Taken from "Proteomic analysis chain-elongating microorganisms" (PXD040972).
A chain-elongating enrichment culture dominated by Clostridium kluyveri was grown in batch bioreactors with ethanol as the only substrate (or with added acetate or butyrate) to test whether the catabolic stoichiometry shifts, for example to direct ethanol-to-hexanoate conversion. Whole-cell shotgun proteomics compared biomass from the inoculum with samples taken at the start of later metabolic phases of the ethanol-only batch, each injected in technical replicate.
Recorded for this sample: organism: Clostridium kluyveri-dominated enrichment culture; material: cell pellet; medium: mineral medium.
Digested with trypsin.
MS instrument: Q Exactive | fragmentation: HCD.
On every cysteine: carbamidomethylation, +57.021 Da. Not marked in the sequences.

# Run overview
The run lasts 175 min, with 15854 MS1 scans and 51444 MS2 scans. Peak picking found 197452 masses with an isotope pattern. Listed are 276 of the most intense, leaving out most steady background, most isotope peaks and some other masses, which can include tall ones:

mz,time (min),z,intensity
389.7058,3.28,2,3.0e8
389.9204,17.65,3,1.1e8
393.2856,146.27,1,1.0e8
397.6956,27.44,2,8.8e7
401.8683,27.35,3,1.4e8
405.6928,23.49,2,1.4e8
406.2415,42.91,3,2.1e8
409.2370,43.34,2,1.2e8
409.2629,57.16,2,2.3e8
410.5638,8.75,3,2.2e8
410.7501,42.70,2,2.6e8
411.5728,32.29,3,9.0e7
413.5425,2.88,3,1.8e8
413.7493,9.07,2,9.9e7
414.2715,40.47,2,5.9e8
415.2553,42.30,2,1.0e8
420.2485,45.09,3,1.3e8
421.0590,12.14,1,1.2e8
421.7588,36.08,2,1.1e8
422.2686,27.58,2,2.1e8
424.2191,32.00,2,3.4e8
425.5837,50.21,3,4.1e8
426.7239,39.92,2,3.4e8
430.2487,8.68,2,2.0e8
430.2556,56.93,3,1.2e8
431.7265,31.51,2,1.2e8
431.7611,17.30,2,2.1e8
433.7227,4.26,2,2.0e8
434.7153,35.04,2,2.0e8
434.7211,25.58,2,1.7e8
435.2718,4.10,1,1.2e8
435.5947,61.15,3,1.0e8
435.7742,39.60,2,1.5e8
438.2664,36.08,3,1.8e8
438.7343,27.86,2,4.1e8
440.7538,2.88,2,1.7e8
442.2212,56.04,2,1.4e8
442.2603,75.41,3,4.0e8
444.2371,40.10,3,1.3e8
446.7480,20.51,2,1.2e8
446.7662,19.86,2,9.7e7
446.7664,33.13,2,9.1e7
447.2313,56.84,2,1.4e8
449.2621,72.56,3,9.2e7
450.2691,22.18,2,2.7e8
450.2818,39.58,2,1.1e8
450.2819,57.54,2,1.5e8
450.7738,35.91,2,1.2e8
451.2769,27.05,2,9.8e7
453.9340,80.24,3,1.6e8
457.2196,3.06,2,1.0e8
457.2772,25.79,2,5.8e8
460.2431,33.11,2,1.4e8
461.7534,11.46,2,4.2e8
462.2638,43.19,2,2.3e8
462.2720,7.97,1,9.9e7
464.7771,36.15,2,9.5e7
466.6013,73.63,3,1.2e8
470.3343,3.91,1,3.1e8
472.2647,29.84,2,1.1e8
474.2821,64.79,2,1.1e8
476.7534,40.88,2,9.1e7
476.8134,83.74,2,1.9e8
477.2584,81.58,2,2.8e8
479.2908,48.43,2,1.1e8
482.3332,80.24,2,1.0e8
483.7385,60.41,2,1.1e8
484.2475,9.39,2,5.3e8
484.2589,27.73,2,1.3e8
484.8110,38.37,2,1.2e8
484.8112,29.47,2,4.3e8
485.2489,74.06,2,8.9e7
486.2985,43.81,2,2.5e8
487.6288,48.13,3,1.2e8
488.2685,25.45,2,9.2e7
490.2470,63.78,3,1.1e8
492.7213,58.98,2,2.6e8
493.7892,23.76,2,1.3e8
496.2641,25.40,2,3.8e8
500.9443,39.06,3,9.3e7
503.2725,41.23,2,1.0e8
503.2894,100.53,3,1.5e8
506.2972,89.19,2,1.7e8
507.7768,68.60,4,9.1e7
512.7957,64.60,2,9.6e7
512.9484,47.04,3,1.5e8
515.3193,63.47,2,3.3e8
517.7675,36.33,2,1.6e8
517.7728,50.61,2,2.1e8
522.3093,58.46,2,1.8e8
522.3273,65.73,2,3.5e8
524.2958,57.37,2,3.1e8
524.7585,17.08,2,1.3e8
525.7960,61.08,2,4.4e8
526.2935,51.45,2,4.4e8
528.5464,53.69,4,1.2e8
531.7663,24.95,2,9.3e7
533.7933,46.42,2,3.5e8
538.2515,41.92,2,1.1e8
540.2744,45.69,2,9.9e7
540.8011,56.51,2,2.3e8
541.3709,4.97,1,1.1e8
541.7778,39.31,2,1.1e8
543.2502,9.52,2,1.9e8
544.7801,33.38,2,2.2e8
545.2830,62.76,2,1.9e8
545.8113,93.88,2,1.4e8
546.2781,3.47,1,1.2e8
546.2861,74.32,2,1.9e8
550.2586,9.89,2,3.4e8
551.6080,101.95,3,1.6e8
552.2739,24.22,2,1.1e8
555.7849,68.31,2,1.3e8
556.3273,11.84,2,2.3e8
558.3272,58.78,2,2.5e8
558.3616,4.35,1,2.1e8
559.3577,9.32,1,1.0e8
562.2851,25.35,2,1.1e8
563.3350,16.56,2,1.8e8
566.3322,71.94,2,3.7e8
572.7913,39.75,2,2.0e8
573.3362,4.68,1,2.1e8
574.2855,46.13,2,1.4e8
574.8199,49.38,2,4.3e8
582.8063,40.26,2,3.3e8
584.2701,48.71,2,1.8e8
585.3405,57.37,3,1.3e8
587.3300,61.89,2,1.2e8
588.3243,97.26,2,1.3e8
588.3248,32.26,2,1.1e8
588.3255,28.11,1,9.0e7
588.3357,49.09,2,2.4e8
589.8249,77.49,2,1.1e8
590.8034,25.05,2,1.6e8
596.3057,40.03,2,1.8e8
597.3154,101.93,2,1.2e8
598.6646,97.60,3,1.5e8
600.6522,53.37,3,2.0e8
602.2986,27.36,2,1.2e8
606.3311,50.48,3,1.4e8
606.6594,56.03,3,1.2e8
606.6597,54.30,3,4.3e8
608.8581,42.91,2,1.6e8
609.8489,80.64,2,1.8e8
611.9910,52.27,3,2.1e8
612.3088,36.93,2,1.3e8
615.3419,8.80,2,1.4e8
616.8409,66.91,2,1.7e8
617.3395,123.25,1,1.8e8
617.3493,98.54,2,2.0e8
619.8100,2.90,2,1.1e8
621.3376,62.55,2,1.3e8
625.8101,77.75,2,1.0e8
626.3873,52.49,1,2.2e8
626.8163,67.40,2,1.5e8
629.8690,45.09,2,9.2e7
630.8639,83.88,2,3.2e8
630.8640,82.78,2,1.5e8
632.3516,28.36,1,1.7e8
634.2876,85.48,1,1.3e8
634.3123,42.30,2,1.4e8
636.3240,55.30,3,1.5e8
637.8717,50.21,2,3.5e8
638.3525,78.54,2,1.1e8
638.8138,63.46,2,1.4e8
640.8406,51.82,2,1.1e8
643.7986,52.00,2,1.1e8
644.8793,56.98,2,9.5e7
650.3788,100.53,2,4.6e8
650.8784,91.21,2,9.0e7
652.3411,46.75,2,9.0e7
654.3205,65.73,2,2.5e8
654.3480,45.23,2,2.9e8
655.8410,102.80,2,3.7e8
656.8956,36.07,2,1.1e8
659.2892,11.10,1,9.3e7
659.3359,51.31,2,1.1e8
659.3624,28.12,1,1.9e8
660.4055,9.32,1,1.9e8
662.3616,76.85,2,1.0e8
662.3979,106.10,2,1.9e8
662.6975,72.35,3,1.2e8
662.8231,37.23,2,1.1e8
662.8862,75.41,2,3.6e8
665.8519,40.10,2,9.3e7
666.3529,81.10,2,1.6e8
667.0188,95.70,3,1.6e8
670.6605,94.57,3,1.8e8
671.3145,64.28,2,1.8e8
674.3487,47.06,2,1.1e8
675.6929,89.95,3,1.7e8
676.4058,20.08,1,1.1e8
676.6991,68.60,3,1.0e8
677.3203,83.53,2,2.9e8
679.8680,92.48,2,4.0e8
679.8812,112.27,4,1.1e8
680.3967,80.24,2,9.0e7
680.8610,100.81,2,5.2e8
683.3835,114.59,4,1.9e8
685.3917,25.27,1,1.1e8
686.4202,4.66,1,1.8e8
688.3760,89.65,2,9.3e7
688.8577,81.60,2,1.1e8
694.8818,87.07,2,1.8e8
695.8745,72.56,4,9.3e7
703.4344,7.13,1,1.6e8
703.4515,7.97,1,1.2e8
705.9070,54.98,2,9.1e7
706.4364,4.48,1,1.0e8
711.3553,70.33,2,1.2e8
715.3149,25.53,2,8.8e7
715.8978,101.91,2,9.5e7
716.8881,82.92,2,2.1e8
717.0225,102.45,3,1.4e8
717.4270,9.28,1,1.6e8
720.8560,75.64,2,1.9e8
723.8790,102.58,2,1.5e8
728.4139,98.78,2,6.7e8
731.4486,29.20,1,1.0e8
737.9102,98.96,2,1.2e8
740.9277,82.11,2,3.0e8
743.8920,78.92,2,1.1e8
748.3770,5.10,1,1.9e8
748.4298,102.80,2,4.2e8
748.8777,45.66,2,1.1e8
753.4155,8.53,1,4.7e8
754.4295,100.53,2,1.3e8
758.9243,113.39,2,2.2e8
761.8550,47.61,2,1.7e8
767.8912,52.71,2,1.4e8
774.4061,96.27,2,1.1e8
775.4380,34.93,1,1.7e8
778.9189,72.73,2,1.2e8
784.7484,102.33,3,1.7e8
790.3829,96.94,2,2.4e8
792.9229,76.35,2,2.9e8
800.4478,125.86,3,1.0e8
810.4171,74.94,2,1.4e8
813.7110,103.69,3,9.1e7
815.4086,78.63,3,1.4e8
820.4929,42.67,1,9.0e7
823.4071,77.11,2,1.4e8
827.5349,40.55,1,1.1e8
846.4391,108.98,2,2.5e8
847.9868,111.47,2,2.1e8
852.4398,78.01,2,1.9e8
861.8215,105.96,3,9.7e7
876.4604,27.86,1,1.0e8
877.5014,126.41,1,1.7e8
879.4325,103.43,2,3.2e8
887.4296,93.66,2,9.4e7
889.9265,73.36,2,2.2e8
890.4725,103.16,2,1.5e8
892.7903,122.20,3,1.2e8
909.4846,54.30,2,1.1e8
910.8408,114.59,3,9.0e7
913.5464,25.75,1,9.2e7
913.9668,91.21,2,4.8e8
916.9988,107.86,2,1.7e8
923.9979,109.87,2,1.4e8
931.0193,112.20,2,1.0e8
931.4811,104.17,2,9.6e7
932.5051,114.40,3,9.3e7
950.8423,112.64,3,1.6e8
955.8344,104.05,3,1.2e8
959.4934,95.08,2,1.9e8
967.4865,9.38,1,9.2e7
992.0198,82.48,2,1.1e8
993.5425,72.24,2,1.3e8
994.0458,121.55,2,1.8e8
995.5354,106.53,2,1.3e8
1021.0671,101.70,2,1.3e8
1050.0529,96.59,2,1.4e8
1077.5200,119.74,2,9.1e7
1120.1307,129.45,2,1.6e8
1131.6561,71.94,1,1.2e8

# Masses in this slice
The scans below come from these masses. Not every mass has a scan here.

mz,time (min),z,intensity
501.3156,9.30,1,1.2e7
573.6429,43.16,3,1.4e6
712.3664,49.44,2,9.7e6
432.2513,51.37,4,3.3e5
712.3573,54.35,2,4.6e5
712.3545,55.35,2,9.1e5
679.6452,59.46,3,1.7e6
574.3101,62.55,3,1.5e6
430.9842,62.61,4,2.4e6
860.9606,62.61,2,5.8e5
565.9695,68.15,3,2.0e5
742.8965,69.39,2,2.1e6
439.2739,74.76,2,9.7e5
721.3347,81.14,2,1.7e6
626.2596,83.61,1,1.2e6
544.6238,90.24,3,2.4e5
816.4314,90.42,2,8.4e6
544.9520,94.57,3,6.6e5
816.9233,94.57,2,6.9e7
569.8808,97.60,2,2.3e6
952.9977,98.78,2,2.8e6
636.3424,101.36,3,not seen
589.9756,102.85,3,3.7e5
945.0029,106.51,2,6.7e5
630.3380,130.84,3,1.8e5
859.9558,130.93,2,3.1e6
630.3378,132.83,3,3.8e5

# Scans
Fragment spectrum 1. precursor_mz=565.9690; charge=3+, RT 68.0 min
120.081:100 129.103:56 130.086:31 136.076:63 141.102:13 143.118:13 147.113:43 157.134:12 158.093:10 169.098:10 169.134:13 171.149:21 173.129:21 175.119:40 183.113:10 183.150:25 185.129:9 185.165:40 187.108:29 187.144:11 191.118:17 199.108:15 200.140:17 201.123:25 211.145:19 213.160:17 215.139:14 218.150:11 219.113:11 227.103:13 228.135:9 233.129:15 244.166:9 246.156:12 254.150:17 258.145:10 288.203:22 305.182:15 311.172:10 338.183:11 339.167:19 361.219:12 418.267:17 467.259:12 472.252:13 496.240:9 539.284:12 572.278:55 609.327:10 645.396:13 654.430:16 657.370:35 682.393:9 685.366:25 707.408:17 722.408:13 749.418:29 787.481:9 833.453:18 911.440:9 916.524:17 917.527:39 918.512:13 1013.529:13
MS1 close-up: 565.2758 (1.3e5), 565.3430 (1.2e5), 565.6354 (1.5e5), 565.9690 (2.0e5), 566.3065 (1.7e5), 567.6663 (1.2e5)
ID: SRDVNIPYPIYSAAK selected as M+2
Estimated probability: 0.90
Next best: none found
Peak annotations:
147.113  y1
218.150  y2
539.284  y5
749.418  y7
572.278  b5
685.366  b6
129.103  y1-H2O
130.086  y1-NH3
200.140  y2-H2O
201.123  y2-NH3
657.370  a6
136.076  immonium Y

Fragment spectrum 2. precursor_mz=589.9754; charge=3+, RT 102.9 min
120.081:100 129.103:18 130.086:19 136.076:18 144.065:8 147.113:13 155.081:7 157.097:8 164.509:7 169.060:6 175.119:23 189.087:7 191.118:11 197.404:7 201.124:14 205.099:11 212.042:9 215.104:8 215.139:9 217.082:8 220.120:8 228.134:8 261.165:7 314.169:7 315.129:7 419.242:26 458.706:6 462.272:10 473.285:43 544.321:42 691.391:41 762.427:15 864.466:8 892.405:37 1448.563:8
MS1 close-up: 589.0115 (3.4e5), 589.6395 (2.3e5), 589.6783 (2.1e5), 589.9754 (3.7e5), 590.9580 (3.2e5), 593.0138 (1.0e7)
ID: DKGYDVVDIAFAGGLAR selected as M+1
Estimated probability: 0.90
Next best: none found
Peak annotations:
175.119  y1
473.285  y5
544.321  y6
691.391  y7
762.427  y8
892.405  b8
215.104  int(DV)
228.134  int(GGL)
314.169  int(DVV)
120.081  immonium F
136.076  immonium Y

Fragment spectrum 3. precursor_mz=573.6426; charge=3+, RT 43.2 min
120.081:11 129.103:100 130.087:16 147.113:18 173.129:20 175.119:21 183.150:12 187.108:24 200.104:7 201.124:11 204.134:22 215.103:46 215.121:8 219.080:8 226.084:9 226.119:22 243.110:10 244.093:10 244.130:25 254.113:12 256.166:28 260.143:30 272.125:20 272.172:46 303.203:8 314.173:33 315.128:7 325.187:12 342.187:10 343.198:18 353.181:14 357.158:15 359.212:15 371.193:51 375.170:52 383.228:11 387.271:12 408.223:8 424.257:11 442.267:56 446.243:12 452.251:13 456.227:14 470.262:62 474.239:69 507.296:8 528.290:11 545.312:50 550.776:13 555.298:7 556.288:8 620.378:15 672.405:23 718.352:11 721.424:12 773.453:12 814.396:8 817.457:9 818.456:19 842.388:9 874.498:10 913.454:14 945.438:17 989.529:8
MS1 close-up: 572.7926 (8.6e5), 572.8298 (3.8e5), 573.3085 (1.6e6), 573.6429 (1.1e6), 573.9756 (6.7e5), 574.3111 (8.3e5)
ID: MDKINKDTTVGEVIR
Estimated probability: 0.90
Next best: none found
Peak annotations:
175.119  y1
387.271  y3
672.405  y6
773.453  y7
874.498  y8
989.529  y9
375.170  b3
357.158  b3-H2O
219.080  a2

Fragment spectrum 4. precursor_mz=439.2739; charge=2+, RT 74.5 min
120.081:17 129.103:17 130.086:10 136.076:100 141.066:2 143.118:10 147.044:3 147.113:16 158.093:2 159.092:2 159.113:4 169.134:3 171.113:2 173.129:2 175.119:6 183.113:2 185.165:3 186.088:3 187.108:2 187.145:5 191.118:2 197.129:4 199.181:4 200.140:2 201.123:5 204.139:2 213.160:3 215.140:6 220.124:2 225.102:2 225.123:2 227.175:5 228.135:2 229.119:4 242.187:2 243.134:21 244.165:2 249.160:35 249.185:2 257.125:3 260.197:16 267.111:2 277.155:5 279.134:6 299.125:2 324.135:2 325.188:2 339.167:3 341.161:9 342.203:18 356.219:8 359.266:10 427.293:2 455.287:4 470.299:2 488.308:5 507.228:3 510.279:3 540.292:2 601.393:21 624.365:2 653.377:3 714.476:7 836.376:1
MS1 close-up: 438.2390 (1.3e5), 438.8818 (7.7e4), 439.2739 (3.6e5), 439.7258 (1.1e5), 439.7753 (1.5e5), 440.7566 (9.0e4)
ID: YLLEVLK
Estimated probability: 0.95
Next best: none found
Peak annotations:
147.113  y1
260.197  y2
359.266  y3
488.308  y4
601.393  y5
714.476  y6
277.155  b2
129.103  y1-H2O
130.086  y1-NH3
242.187  y2-H2O
470.299  y4-H2O
249.160  a2
185.165  int(VL-CO)
199.181  int(LL-CO)
201.123  int(EV-CO)
213.160  int(VL)
215.140  int(LE-CO)
225.123  int(LE-H2O)
227.175  int(LL)
229.119  int(EV)
243.134  int(LE)
342.203  int(LEV)
356.219  int(LLE)
455.287  int(LLEV)
136.076  immonium Y

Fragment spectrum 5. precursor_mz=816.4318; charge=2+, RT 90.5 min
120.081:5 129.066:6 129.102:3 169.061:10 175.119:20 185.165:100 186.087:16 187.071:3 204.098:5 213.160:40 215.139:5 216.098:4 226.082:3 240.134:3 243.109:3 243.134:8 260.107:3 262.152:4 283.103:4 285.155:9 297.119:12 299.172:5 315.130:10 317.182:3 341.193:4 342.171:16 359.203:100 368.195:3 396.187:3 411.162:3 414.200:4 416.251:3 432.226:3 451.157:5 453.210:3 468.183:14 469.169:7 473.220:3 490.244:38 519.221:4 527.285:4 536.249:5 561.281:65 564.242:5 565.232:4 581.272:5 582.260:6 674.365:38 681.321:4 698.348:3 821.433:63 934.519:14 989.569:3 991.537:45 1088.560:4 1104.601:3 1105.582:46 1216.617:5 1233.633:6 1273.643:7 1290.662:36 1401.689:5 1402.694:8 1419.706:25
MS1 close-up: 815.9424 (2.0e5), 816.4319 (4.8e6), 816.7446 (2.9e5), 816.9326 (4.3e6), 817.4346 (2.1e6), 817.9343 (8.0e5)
ID: VIEGQNGLFIAMPSR
Estimated probability: 0.99
Next best: none found
Peak annotations:
175.119  y1
262.152  y2
359.203  y3
490.244  y4
561.281  y5
674.365  y6
821.433  y7
934.519  y8
991.537  y9
1105.582  y10
1233.633  y11
1290.662  y12
1419.706  y13
213.160  b2
527.285  b5
698.348  b7
341.193  y3-H2O
473.220  y4-NH3
1088.560  y10-NH3
1216.617  y11-NH3
1401.689  y13-H2O
681.321  b7-NH3
185.165  a2
169.061  int(EG-H2O)
186.087  int(GQ)
187.071  int(EG)
215.139  int(IE-CO)
243.109  int(QN)
243.134  int(IE)
285.155  int(NGL)
297.119  int(EGQ-H2O)
315.130  int(EGQ)
432.226  int(NGLF)
120.081  immonium F
1402.694  y13-H2O isotope

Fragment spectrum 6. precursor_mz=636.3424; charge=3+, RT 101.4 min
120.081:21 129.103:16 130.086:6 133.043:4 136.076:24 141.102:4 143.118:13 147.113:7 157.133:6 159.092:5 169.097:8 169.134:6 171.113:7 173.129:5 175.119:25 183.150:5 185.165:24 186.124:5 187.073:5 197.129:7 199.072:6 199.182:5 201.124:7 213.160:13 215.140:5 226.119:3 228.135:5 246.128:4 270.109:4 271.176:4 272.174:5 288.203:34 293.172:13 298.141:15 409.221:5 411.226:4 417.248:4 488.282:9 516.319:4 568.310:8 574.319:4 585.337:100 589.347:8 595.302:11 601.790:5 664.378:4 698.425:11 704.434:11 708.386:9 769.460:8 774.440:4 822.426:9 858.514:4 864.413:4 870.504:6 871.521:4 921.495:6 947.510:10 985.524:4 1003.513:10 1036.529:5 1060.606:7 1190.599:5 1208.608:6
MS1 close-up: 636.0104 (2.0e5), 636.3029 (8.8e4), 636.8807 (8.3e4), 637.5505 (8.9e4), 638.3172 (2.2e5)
ID: GTLHWINVDTAIPAEIR selected as M+1
Estimated probability: 0.99
Next best: none found
Peak annotations:
175.119  y1
288.203  y2
417.248  y3
488.282  y4
585.337  y5
293.172  y5++
698.425  y6
769.460  y7
870.504  y8
985.524  y9
409.221  b4
595.302  b5
708.386  b6
822.426  b7
921.495  b8
1036.529  b9
1208.608  b11
271.176  y2-NH3
568.310  y5-NH3
1190.599  b11-H2O
141.102  int(PA-CO)
169.097  int(PA)
197.129  int(TL-H2O)
215.140  int(TL)
228.135  int(IN)
298.141  int(PAE)
411.226  int(IPAE)
159.092  immonium W

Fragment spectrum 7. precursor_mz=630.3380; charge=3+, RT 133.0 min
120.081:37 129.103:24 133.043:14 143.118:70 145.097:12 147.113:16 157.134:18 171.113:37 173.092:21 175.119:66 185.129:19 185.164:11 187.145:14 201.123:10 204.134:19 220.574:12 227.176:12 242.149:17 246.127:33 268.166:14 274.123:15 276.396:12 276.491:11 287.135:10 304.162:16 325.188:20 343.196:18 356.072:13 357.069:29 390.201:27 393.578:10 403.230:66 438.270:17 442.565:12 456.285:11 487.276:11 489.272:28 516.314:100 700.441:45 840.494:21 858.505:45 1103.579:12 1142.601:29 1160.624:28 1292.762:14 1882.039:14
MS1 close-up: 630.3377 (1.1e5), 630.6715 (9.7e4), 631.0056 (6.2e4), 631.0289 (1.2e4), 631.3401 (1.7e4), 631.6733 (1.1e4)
ID: GLATLCIGGGMGTALIVER
Estimated probability: 0.99
Next best: none found
Peak annotations:
175.119  y1
304.162  y2
403.230  y3
516.314  y4
700.441  y6
858.505  y8
1103.579  y11
1160.624  y12
171.113  b2
242.149  b3
343.196  b4
456.285  b5
287.135  y2-NH3
840.494  y8-H2O
1142.601  y12-H2O
325.188  b4-H2O
438.270  b5-H2O
143.118  a2
145.097  int(AT-CO)
157.134  int(LA-CO)
173.092  int(AT)
185.129  int(LA)
227.176  int(LI)
246.127  int(LC-CO)
274.123  int(LC)
133.043  immonium C(cam)

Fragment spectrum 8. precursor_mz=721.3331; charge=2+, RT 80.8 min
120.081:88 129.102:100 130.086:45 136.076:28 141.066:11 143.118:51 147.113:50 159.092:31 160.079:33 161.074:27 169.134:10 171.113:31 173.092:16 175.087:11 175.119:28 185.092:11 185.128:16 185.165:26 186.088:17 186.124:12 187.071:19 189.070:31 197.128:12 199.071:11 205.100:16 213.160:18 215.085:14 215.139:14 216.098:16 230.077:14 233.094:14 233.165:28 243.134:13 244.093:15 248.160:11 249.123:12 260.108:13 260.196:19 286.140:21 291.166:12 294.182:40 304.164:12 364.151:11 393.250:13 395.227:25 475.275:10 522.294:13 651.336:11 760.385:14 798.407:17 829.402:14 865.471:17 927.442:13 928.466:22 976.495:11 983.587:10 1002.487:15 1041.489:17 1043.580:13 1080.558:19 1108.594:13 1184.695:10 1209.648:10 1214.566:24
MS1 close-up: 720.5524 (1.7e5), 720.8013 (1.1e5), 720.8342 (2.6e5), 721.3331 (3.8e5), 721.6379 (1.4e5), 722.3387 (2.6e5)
ID: VAN[+0.9840]DNEFEEVFK
Estimated probability: 0.60
Next best: VANDNEFEEVFK selected as M+1 (0.30)
Deamidation and a 13C precursor both add about 1 Da.
Peak annotations (best match):
147.113  y1
294.182  y2
393.250  y3
522.294  y4
651.336  y5
798.407  y6
927.442  y7
1041.489  y8
171.113  b2
286.140  b3
129.102  y1-H2O
130.086  y1-NH3
143.118  a2
120.081  immonium F

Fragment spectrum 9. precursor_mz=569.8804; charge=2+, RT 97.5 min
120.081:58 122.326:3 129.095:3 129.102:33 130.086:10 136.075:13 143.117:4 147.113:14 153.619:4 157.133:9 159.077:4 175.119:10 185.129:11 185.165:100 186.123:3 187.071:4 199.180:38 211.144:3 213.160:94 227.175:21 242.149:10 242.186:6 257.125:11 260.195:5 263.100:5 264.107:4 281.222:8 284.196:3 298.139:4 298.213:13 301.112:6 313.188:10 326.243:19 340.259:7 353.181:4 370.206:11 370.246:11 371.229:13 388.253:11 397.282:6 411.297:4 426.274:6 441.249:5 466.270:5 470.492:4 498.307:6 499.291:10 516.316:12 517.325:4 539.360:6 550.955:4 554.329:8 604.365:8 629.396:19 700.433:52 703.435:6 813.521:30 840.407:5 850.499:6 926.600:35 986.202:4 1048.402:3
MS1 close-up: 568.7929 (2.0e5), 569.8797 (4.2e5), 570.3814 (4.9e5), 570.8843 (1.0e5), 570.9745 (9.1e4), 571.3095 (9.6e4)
ID: VLLLALQQLK
Estimated probability: 0.99
Next best: none found
Peak annotations:
147.113  y1
260.195  y2
388.253  y3
516.316  y4
629.396  y5
700.433  y6
813.521  y7
926.600  y8
213.160  b2
326.243  b3
129.102  y1-H2O
130.086  y1-NH3
242.186  y2-H2O
370.246  y3-H2O
371.229  y3-NH3
499.291  y4-NH3
185.165  a2
157.133  int(LA-CO)
185.129  int(LA)
199.180  int(LL-CO)
227.175  int(LL)
242.149  int(LQ)
257.125  int(QQ)
298.213  int(LLA)
313.188  int(ALQ)
340.259  int(LLL)
370.206  int(LQQ)
411.297  int(LLLA)
426.274  int(LALQ)

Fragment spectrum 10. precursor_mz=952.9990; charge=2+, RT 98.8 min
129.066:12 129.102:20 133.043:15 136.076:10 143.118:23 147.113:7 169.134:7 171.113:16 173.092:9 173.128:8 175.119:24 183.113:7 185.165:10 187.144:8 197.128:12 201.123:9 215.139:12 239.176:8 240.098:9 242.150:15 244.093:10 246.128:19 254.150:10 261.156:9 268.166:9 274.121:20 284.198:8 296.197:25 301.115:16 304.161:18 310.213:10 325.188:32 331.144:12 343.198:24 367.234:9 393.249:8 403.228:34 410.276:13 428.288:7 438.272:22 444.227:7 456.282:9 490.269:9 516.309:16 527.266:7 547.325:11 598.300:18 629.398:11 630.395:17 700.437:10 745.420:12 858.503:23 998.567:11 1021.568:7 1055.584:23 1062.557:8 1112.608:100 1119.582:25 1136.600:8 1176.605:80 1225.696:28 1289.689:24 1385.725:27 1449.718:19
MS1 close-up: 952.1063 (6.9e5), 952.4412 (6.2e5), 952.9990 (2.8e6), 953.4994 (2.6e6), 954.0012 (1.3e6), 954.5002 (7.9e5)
Against scan 7, this peptide measures about 15.99 Da heavier. The peaks in common include scan 7's b4, b5, y1, y2, y3, y4, y6 and y8. Moved by the same mass: that scan's y11 to 1119.582, y12 to 1176.605.
ID: GLATLCIGGGM[+15.9949]GTALIVER
Estimated probability: 0.99
Next best: none found
Peak annotations:
175.119  y1
304.161  y2
403.228  y3
516.309  y4
629.398  y5
700.437  y6
858.503  y8
1062.557  y10
1119.582  y11
1176.605  y12
1289.689  y13
1449.718  y14
171.113  b2
242.150  b3
343.198  b4
456.282  b5
998.567  y10-CH4SO
1055.584  y11-CH4SO
1112.608  y12-CH4SO
1225.696  y13-CH4SO
1385.725  y14-CH4SO
325.188  b4-H2O
438.272  b5-H2O
598.300  b6-H2O
143.118  a2
428.288  a5
173.092  int(AT)
187.144  int(TL-CO)
197.128  int(TL-H2O)
215.139  int(TL)
246.128  int(LC-CO)
274.121  int(LC)
331.144  int(CIG)
444.227  int(LCIG)
133.043  immonium C(cam)

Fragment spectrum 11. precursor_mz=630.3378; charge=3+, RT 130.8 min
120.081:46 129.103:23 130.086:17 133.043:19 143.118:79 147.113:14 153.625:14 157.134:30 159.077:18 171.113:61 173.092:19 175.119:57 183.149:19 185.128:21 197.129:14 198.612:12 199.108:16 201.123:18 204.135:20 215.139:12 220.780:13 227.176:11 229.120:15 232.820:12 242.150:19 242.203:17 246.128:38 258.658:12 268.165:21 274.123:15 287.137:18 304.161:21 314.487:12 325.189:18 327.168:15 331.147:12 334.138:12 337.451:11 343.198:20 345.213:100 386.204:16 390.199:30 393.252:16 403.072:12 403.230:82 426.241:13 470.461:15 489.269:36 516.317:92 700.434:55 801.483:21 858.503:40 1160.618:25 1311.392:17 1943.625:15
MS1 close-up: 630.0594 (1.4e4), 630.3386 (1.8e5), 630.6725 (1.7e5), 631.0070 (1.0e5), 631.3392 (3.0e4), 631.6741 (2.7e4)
The same precursor as scan 7, but 2 min earlier. Shared peaks include that scan's b4, y1, y2, y3, y4, y6, y8 and y12.
ID: GLATLCIGGGMGTALIVER
Estimated probability: 0.99
Next best: none found
Peak annotations:
175.119  y1
304.161  y2
403.230  y3
516.317  y4
258.658  y4++
700.434  y6
801.483  y7
858.503  y8
1160.618  y12
171.113  b2
242.150  b3
343.198  b4
287.137  y2-NH3
386.204  y3-NH3
325.189  b4-H2O
143.118  a2
157.134  int(LA-CO)
159.077  int(GT)
173.092  int(AT)
185.128  int(LA)
197.129  int(TL-H2O)
201.123  int(VE-CO)
215.139  int(TL)
227.176  int(LI)
229.120  int(VE)
246.128  int(LC-CO)
274.123  int(LC)
133.043  immonium C(cam)

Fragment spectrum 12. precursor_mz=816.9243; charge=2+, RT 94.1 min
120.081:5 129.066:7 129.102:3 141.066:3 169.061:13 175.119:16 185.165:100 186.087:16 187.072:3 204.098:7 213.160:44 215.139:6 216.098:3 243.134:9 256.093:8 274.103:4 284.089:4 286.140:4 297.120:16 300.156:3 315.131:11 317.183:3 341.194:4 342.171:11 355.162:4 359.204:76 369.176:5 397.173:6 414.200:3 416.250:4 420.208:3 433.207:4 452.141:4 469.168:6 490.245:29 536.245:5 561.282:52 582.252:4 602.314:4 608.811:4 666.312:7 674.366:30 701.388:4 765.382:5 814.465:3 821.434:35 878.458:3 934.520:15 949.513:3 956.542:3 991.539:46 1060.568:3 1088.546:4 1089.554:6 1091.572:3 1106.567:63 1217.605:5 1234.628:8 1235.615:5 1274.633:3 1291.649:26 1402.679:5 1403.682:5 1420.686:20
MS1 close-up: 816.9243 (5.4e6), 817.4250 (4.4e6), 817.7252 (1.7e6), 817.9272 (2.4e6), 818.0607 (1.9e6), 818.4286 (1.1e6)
Compared with scan 5, this peptide measures about 0.99 Da heavier. Shared peaks include that scan's y1, y3, y4, y5, y6, y7, y8 and y9. Moved by the same mass: that scan's y10 to 1106.567, y11 to 1234.628, y12 to 1291.649, y13 to 1420.686.
ID: VIEGQN[+0.9840]GLFIAMPSR
Estimated probability: 0.99
Next best: none found
Peak annotations:
175.119  y1
359.204  y3
490.245  y4
561.282  y5
674.366  y6
821.434  y7
934.520  y8
991.539  y9
1106.567  y10
1234.628  y11
1291.649  y12
1420.686  y13
213.160  b2
341.194  y3-H2O
1217.605  y11-NH3
608.811  y11-H2O++
1402.679  y13-H2O
185.165  a2
169.061  int(EG-H2O)
186.087  int(GQ)
187.072  int(EG)
215.139  int(IE-CO)
243.134  int(IE)
286.140  int(N[+0.9840]GL)
297.120  int(EGQ-H2O)
300.156  int(IEG)
315.131  int(EGQ)
414.200  int(QN[+0.9840]GL)
433.207  int(N[+0.9840]GLF)
120.081  immonium F
1403.682  y13-H2O isotope

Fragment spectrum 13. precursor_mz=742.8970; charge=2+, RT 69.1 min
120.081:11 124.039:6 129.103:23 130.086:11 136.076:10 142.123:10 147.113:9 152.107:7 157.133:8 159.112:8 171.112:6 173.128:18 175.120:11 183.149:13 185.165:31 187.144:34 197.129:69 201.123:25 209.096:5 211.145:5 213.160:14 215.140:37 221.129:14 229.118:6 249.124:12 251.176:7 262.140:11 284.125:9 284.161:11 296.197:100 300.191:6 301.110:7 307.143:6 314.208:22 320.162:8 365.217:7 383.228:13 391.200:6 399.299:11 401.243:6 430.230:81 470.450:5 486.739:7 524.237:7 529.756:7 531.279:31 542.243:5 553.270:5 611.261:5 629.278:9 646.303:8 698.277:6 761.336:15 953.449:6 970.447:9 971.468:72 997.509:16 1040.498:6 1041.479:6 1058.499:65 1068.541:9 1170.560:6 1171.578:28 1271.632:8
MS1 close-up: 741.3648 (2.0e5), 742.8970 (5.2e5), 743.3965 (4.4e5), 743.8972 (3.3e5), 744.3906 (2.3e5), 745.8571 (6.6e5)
ID: LTVISPIDDTPADK
Estimated probability: 0.99
Next best: none found
Peak annotations:
147.113  y1
262.140  y2
430.230  y4
531.279  y5
646.303  y6
761.336  y7
971.468  y9
1058.499  y10
529.756  y10++
1171.578  y11
215.140  b2
314.208  b3
129.103  y1-H2O
130.086  y1-NH3
629.278  y6-NH3
953.449  y9-H2O
1040.498  y10-H2O
1041.479  y10-NH3
197.129  b2-H2O
296.197  b3-H2O
187.144  a2
173.128  int(TV-CO)
183.149  int(PI-CO)
185.165  int(VI-CO)
201.123  int(TV)
211.145  int(PI)
213.160  int(VI)
229.118  int(ID)
284.125  int(PAD)
300.191  int(VIS)
401.243  int(TVIS)
542.243  int(PIDDT)

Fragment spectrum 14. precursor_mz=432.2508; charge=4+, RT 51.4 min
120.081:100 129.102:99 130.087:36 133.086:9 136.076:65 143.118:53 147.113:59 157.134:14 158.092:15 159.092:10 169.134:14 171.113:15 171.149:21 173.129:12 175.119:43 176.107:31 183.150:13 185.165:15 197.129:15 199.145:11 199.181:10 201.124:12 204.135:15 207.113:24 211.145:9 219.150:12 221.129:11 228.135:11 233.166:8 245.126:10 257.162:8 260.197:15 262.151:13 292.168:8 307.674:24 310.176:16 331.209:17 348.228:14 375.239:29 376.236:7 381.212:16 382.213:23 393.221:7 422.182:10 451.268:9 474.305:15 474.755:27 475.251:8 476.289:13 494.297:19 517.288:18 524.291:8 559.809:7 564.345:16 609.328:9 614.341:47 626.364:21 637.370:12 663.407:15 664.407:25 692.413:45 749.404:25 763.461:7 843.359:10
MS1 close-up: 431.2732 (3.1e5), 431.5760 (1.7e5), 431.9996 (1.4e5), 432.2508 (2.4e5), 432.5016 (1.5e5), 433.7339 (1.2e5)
ID: REIINHAGGVAIIAYK selected as M+1
Estimated probability: 0.99
Next best: none found
Peak annotations:
147.113  y1
310.176  y2
381.212  y3
494.297  y4
626.364  b5
382.213  b6++
474.755  b9++
524.291  b10++
559.809  b11++
129.102  y1-H2O
130.087  y1-NH3
292.168  y2-H2O
476.289  y4-H2O
609.328  b5-NH3
228.135  int(GVA)
136.076  immonium Y

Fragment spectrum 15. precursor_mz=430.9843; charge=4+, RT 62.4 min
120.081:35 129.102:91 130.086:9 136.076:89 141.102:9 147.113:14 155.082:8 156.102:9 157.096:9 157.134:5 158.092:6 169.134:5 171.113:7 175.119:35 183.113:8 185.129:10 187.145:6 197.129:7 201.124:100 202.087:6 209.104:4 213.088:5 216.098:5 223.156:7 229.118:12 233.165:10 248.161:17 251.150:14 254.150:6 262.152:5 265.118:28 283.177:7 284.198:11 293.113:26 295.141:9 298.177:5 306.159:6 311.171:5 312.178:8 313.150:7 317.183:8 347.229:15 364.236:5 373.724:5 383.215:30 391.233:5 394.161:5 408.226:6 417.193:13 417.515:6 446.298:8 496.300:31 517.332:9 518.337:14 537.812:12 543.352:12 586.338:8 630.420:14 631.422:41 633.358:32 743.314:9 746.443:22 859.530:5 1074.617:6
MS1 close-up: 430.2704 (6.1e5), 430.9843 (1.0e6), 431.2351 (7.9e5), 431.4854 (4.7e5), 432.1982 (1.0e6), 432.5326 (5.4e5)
ID: GVYETPGGTLIHIAHR
Estimated probability: 0.99
Next best: none found
Peak annotations:
175.119  y1
312.178  y2
383.215  y3
496.300  y4
633.358  y5
317.183  y5++
746.443  y6
373.724  y6++
859.530  y7
1074.617  y10
537.812  y10++
586.338  y11++
157.096  b2
158.092  y1-NH3
129.102  a2
155.082  int(PG)
157.134  int(IA-CO)
185.129  int(IA)
209.104  int(AH)
216.098  int(GGT)
223.156  int(IH-CO)
251.150  int(IH)
265.118  int(YE-CO)
293.113  int(YE)
313.150  int(TPGG)
364.236  int(LIH)
394.161  int(YET)
136.076  immonium Y

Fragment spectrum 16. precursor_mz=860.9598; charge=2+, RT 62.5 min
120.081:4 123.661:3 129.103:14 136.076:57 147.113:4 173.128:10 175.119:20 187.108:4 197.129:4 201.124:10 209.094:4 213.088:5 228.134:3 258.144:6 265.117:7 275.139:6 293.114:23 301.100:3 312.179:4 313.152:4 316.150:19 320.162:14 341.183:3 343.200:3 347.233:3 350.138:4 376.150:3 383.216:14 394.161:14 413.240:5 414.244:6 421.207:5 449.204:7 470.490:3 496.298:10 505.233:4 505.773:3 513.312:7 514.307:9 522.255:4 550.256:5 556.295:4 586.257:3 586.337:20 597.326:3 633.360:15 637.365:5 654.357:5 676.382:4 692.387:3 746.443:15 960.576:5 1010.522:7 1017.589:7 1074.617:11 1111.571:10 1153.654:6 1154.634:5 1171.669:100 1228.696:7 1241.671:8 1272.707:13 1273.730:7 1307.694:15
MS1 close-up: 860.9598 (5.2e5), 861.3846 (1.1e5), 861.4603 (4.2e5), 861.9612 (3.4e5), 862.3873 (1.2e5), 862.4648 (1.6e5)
The same neutral mass as scan 15, at another charge and at about the same time. Recurring here: scan 15's y1, y2, y3, y4, y5, y6, y10 and y11++.
ID: GVYETPGGTLIHIAHR
Estimated probability: 0.99
Next best: none found
Peak annotations:
175.119  y1
312.179  y2
383.216  y3
496.298  y4
633.360  y5
746.443  y6
960.576  y8
1017.589  y9
1074.617  y10
1171.669  y11
586.337  y11++
1272.707  y12
320.162  b3
449.204  b4
550.256  b5
1153.654  y11-H2O
1154.634  y11-NH3
692.387  y13-H2O++
129.103  a2
421.207  a4
522.255  a5
265.117  int(YE-CO)
293.114  int(YE)
313.152  int(TPGG)
376.150  int(YET-H2O)
394.161  int(YET)
136.076  immonium Y

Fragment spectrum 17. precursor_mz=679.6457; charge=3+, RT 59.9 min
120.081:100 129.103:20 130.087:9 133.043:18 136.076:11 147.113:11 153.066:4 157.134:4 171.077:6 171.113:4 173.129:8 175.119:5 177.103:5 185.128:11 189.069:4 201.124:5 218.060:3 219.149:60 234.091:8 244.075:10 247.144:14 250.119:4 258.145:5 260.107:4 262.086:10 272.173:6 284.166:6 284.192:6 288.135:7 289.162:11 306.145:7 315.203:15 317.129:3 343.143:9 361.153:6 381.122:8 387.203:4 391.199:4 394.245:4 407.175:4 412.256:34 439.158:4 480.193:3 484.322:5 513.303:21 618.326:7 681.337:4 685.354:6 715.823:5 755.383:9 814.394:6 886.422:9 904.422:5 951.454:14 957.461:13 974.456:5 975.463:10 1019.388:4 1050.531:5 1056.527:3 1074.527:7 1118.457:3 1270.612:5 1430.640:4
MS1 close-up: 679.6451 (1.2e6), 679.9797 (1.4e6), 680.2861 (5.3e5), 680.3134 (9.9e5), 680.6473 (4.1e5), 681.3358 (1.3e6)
ID: FVCTVCGYVHEGDTPPAK
Estimated probability: 0.99
Next best: none found
Peak annotations:
147.113  y1
315.203  y3
412.256  y4
513.303  y5
685.354  y7
814.394  y8
951.454  y9
1050.531  y10
1270.612  y12
1430.640  y13
715.823  y13++
247.144  b2
407.175  b3
129.103  y1-H2O
130.087  y1-NH3
201.124  y2-NH3
394.245  y4-H2O
219.149  a2
218.060  int(CG)
234.091  int(CT-CO)
244.075  int(CT-H2O)
260.107  int(VC)
262.086  int(CT)
317.129  int(VCG)
343.143  int(VCT-H2O)
361.153  int(VCT)
381.122  int(CGY)
439.158  int(HEGD)
480.193  int(VCGY)
120.081  immonium F
133.043  immonium C(cam)
136.076  immonium Y

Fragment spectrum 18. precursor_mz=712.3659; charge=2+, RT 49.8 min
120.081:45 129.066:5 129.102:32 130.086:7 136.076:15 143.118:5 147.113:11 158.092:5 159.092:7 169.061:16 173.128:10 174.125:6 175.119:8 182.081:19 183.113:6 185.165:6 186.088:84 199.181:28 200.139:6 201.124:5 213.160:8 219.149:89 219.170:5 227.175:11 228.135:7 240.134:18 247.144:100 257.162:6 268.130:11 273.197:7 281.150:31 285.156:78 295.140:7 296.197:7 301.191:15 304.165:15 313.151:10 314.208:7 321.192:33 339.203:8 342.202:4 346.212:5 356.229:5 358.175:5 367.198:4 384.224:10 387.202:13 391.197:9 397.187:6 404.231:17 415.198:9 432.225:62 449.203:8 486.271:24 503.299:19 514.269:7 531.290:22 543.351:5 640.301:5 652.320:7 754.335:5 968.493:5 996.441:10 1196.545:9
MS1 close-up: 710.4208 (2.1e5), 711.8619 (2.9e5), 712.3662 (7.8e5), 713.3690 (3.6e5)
ID: LLSLNQNNTYDK selected as M+1
Estimated probability: 0.85
Next best: none of these (0.15)
Peak annotations:
147.113  y1
640.301  y5
754.335  y6
996.441  y8
1196.545  y10
227.175  b2
314.208  b3
129.102  y1-H2O
130.086  y1-NH3
296.197  b3-H2O
199.181  a2
136.076  immonium Y

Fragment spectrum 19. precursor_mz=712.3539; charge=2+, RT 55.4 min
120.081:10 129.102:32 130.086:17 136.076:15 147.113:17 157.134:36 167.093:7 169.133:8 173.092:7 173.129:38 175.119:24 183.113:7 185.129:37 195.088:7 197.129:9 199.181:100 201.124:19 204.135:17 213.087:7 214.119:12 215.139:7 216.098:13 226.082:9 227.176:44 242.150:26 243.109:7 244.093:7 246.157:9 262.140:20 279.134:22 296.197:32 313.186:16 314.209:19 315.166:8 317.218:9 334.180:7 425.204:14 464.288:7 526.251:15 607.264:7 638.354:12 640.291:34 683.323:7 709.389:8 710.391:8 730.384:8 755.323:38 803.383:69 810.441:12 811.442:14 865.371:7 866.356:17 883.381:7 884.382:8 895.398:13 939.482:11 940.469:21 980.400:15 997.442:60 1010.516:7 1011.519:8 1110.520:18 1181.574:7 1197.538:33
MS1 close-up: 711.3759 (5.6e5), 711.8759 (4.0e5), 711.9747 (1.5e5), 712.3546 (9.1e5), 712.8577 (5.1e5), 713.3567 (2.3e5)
ID: LLSLNQN[+0.9840]NTYDK
Estimated probability: 0.90
Next best: LLSLNQNN[+0.9840]TYDK (0.10)
The peaks do not settle the modification site.
Peak annotations (best match):
147.113  y1
262.140  y2
425.204  y3
526.251  y4
640.291  y5
755.323  y6
883.381  y7
1197.538  y10
227.176  b2
314.209  b3
129.102  y1-H2O
130.086  y1-NH3
865.371  y7-H2O
866.356  y7-NH3
980.400  y8-NH3
296.197  b3-H2O
199.181  a2
173.129  int(LS-CO)
183.113  int(LS-H2O)
201.124  int(LS)
216.098  int(NT)
243.109  int(NQ)
244.093  int(QN[+0.9840])
315.166  int(SLN)
136.076  immonium Y

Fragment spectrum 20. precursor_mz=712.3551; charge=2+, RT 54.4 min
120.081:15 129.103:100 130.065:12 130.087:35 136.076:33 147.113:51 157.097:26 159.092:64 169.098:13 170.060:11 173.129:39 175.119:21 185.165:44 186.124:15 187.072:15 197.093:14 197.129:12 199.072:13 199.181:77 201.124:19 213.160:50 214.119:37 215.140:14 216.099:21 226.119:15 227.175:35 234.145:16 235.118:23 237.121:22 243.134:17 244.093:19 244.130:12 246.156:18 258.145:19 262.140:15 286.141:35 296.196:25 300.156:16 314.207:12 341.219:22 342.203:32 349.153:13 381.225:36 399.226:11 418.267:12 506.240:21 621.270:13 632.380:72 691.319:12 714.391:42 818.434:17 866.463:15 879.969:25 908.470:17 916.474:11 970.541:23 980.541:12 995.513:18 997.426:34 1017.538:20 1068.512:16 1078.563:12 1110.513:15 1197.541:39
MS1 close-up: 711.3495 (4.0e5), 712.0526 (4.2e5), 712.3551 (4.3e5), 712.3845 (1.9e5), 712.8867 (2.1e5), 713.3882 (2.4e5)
ID: LLSLN[+0.9840]QNNTYDK
Estimated probability: 0.30
Next best: LLSLNQN[+0.9840]NTYDK (0.20); LLSLNQNN[+0.9840]TYDK (0.20); LLSLNQ[+0.9840]NNTYDK (0.05); none of these (0.25)
The peaks do not settle the modification site.
Peak annotations (best match):
147.113  y1
262.140  y2
997.426  y8
1110.513  y9
1197.541  y10
227.175  b2
314.207  b3
129.103  y1-H2O
130.087  y1-NH3
244.130  y2-H2O
296.196  b3-H2O
199.181  a2
136.076  immonium Y

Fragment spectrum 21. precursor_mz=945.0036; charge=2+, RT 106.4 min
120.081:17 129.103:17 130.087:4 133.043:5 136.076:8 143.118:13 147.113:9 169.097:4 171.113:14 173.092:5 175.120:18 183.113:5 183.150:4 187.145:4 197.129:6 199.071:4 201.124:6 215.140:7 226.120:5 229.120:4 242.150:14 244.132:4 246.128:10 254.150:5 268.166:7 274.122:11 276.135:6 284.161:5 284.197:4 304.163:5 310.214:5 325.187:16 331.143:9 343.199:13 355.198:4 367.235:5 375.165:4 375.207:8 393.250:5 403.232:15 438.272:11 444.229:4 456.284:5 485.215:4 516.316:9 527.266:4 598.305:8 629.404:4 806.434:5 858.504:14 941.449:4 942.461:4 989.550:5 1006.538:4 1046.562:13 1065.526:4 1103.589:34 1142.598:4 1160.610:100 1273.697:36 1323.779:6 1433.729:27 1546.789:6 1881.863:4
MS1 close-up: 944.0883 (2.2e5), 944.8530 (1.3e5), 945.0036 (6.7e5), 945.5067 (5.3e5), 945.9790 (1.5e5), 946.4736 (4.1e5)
The same neutral mass as scan 7, in a different charge state, but 27 min earlier. Shared peaks include that scan's b5, y1, y2, y3, y4, y8, y11 and y12.
ID: GLATLCIGGGMGTALIVER
Estimated probability: 0.99
Next best: none found
Peak annotations:
175.120  y1
304.163  y2
403.232  y3
516.316  y4
629.404  y5
858.504  y8
989.550  y9
1046.562  y10
1103.589  y11
1160.610  y12
1273.697  y13
1433.729  y14
171.113  b2
242.150  b3
343.199  b4
456.284  b5
1142.598  y12-H2O
325.187  b4-H2O
438.272  b5-H2O
598.305  b6-H2O
143.118  a2
173.092  int(AT)
187.145  int(TL-CO)
197.129  int(TL-H2O)
201.124  int(VE-CO)
215.140  int(TL)
229.120  int(VE)
246.128  int(LC-CO)
274.122  int(LC)
331.143  int(CIG)
444.229  int(LCIG)
133.043  immonium C(cam)

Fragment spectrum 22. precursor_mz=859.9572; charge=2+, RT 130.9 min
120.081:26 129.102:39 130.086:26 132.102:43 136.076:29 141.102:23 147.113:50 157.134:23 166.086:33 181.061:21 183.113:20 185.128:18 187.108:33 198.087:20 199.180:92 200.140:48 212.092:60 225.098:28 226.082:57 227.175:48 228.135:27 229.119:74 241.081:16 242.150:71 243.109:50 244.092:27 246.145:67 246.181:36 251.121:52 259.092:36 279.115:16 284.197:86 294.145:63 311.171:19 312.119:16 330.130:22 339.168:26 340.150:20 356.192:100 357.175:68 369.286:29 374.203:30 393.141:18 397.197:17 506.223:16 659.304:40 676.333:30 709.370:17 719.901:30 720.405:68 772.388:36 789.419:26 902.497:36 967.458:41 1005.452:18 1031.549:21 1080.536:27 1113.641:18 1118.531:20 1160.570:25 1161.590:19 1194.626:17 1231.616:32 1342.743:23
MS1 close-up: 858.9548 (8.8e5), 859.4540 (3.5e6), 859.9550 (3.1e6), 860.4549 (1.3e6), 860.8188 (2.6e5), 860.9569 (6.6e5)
ID: IIGLYDNIEEAIQNI selected as M+1
Estimated probability: 0.99
Next best: none found
Peak annotations:
132.102  y1
246.145  y2
374.203  y3
227.175  b2
284.197  b3
789.419  b7
902.497  b8
1031.549  b9
1231.616  b11
228.135  y2-H2O
229.119  y2-NH3
356.192  y3-H2O
357.175  y3-NH3
772.388  b7-NH3
199.180  a2
312.119  int(EEA-H2O)
330.130  int(EEA)
393.141  int(YDN)
506.223  int(LYDN)
136.076  immonium Y

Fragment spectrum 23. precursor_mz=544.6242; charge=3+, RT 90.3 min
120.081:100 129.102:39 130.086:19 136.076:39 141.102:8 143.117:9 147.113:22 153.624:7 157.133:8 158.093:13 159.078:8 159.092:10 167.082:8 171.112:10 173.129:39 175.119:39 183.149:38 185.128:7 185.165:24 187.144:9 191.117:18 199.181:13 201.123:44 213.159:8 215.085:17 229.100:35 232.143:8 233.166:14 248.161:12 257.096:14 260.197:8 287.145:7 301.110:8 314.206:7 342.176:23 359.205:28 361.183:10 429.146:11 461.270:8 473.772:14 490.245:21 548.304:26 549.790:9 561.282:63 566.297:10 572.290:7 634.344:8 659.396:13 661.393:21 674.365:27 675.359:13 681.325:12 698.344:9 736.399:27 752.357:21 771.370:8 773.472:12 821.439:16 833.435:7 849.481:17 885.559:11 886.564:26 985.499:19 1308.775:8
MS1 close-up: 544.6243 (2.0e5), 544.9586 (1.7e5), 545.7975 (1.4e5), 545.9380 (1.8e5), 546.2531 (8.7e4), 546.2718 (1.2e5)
The same neutral mass as scan 5, in a different charge state and at about the same time. The peaks in common include that scan's b2, b7, y1, y3, y4, y5, y6 and y7.
ID: VIEGQNGLFIAMPSR
Estimated probability: 0.99
Next best: none found
Peak annotations:
175.119  y1
359.205  y3
490.245  y4
561.282  y5
674.365  y6
821.439  y7
213.159  b2
698.344  b7
158.093  y1-NH3
342.176  y3-NH3
681.325  b7-NH3
185.165  a2
314.206  a3
120.081  immonium F

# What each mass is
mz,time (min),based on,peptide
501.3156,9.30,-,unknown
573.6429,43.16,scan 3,MDKINKDTTVGEVIR
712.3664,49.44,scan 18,LLSLNQNNTYDK selected as M+1
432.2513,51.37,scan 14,REIINHAGGVAIIAYK selected as M+1
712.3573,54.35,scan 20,LLSLN[+0.9840]QNNTYDK (only a guess)
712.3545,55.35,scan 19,LLSLNQN[+0.9840]NTYDK (site uncertain)
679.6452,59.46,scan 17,FVCTVCGYVHEGDTPPAK
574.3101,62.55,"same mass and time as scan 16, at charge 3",GVYETPGGTLIHIAHR
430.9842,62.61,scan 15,GVYETPGGTLIHIAHR
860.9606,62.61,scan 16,GVYETPGGTLIHIAHR
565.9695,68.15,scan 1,SRDVNIPYPIYSAAK selected as M+2
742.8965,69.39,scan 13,LTVISPIDDTPADK
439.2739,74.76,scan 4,YLLEVLK
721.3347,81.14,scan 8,VAN[+0.9840]DNEFEEVFK (uncertain)
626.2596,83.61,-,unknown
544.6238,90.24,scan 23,VIEGQNGLFIAMPSR
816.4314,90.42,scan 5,VIEGQNGLFIAMPSR
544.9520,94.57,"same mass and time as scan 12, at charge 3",VIEGQN[+0.9840]GLFIAMPSR
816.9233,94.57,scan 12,VIEGQN[+0.9840]GLFIAMPSR
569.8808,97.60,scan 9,VLLLALQQLK
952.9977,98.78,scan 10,GLATLCIGGGM[+15.9949]GTALIVER
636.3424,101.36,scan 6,GTLHWINVDTAIPAEIR selected as M+1
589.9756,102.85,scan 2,DKGYDVVDIAFAGGLAR selected as M+1
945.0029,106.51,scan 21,GLATLCIGGGMGTALIVER
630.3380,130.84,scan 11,GLATLCIGGGMGTALIVER
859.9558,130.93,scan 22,IIGLYDNIEEAIQNI selected as M+1
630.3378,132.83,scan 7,GLATLCIGGGMGTALIVER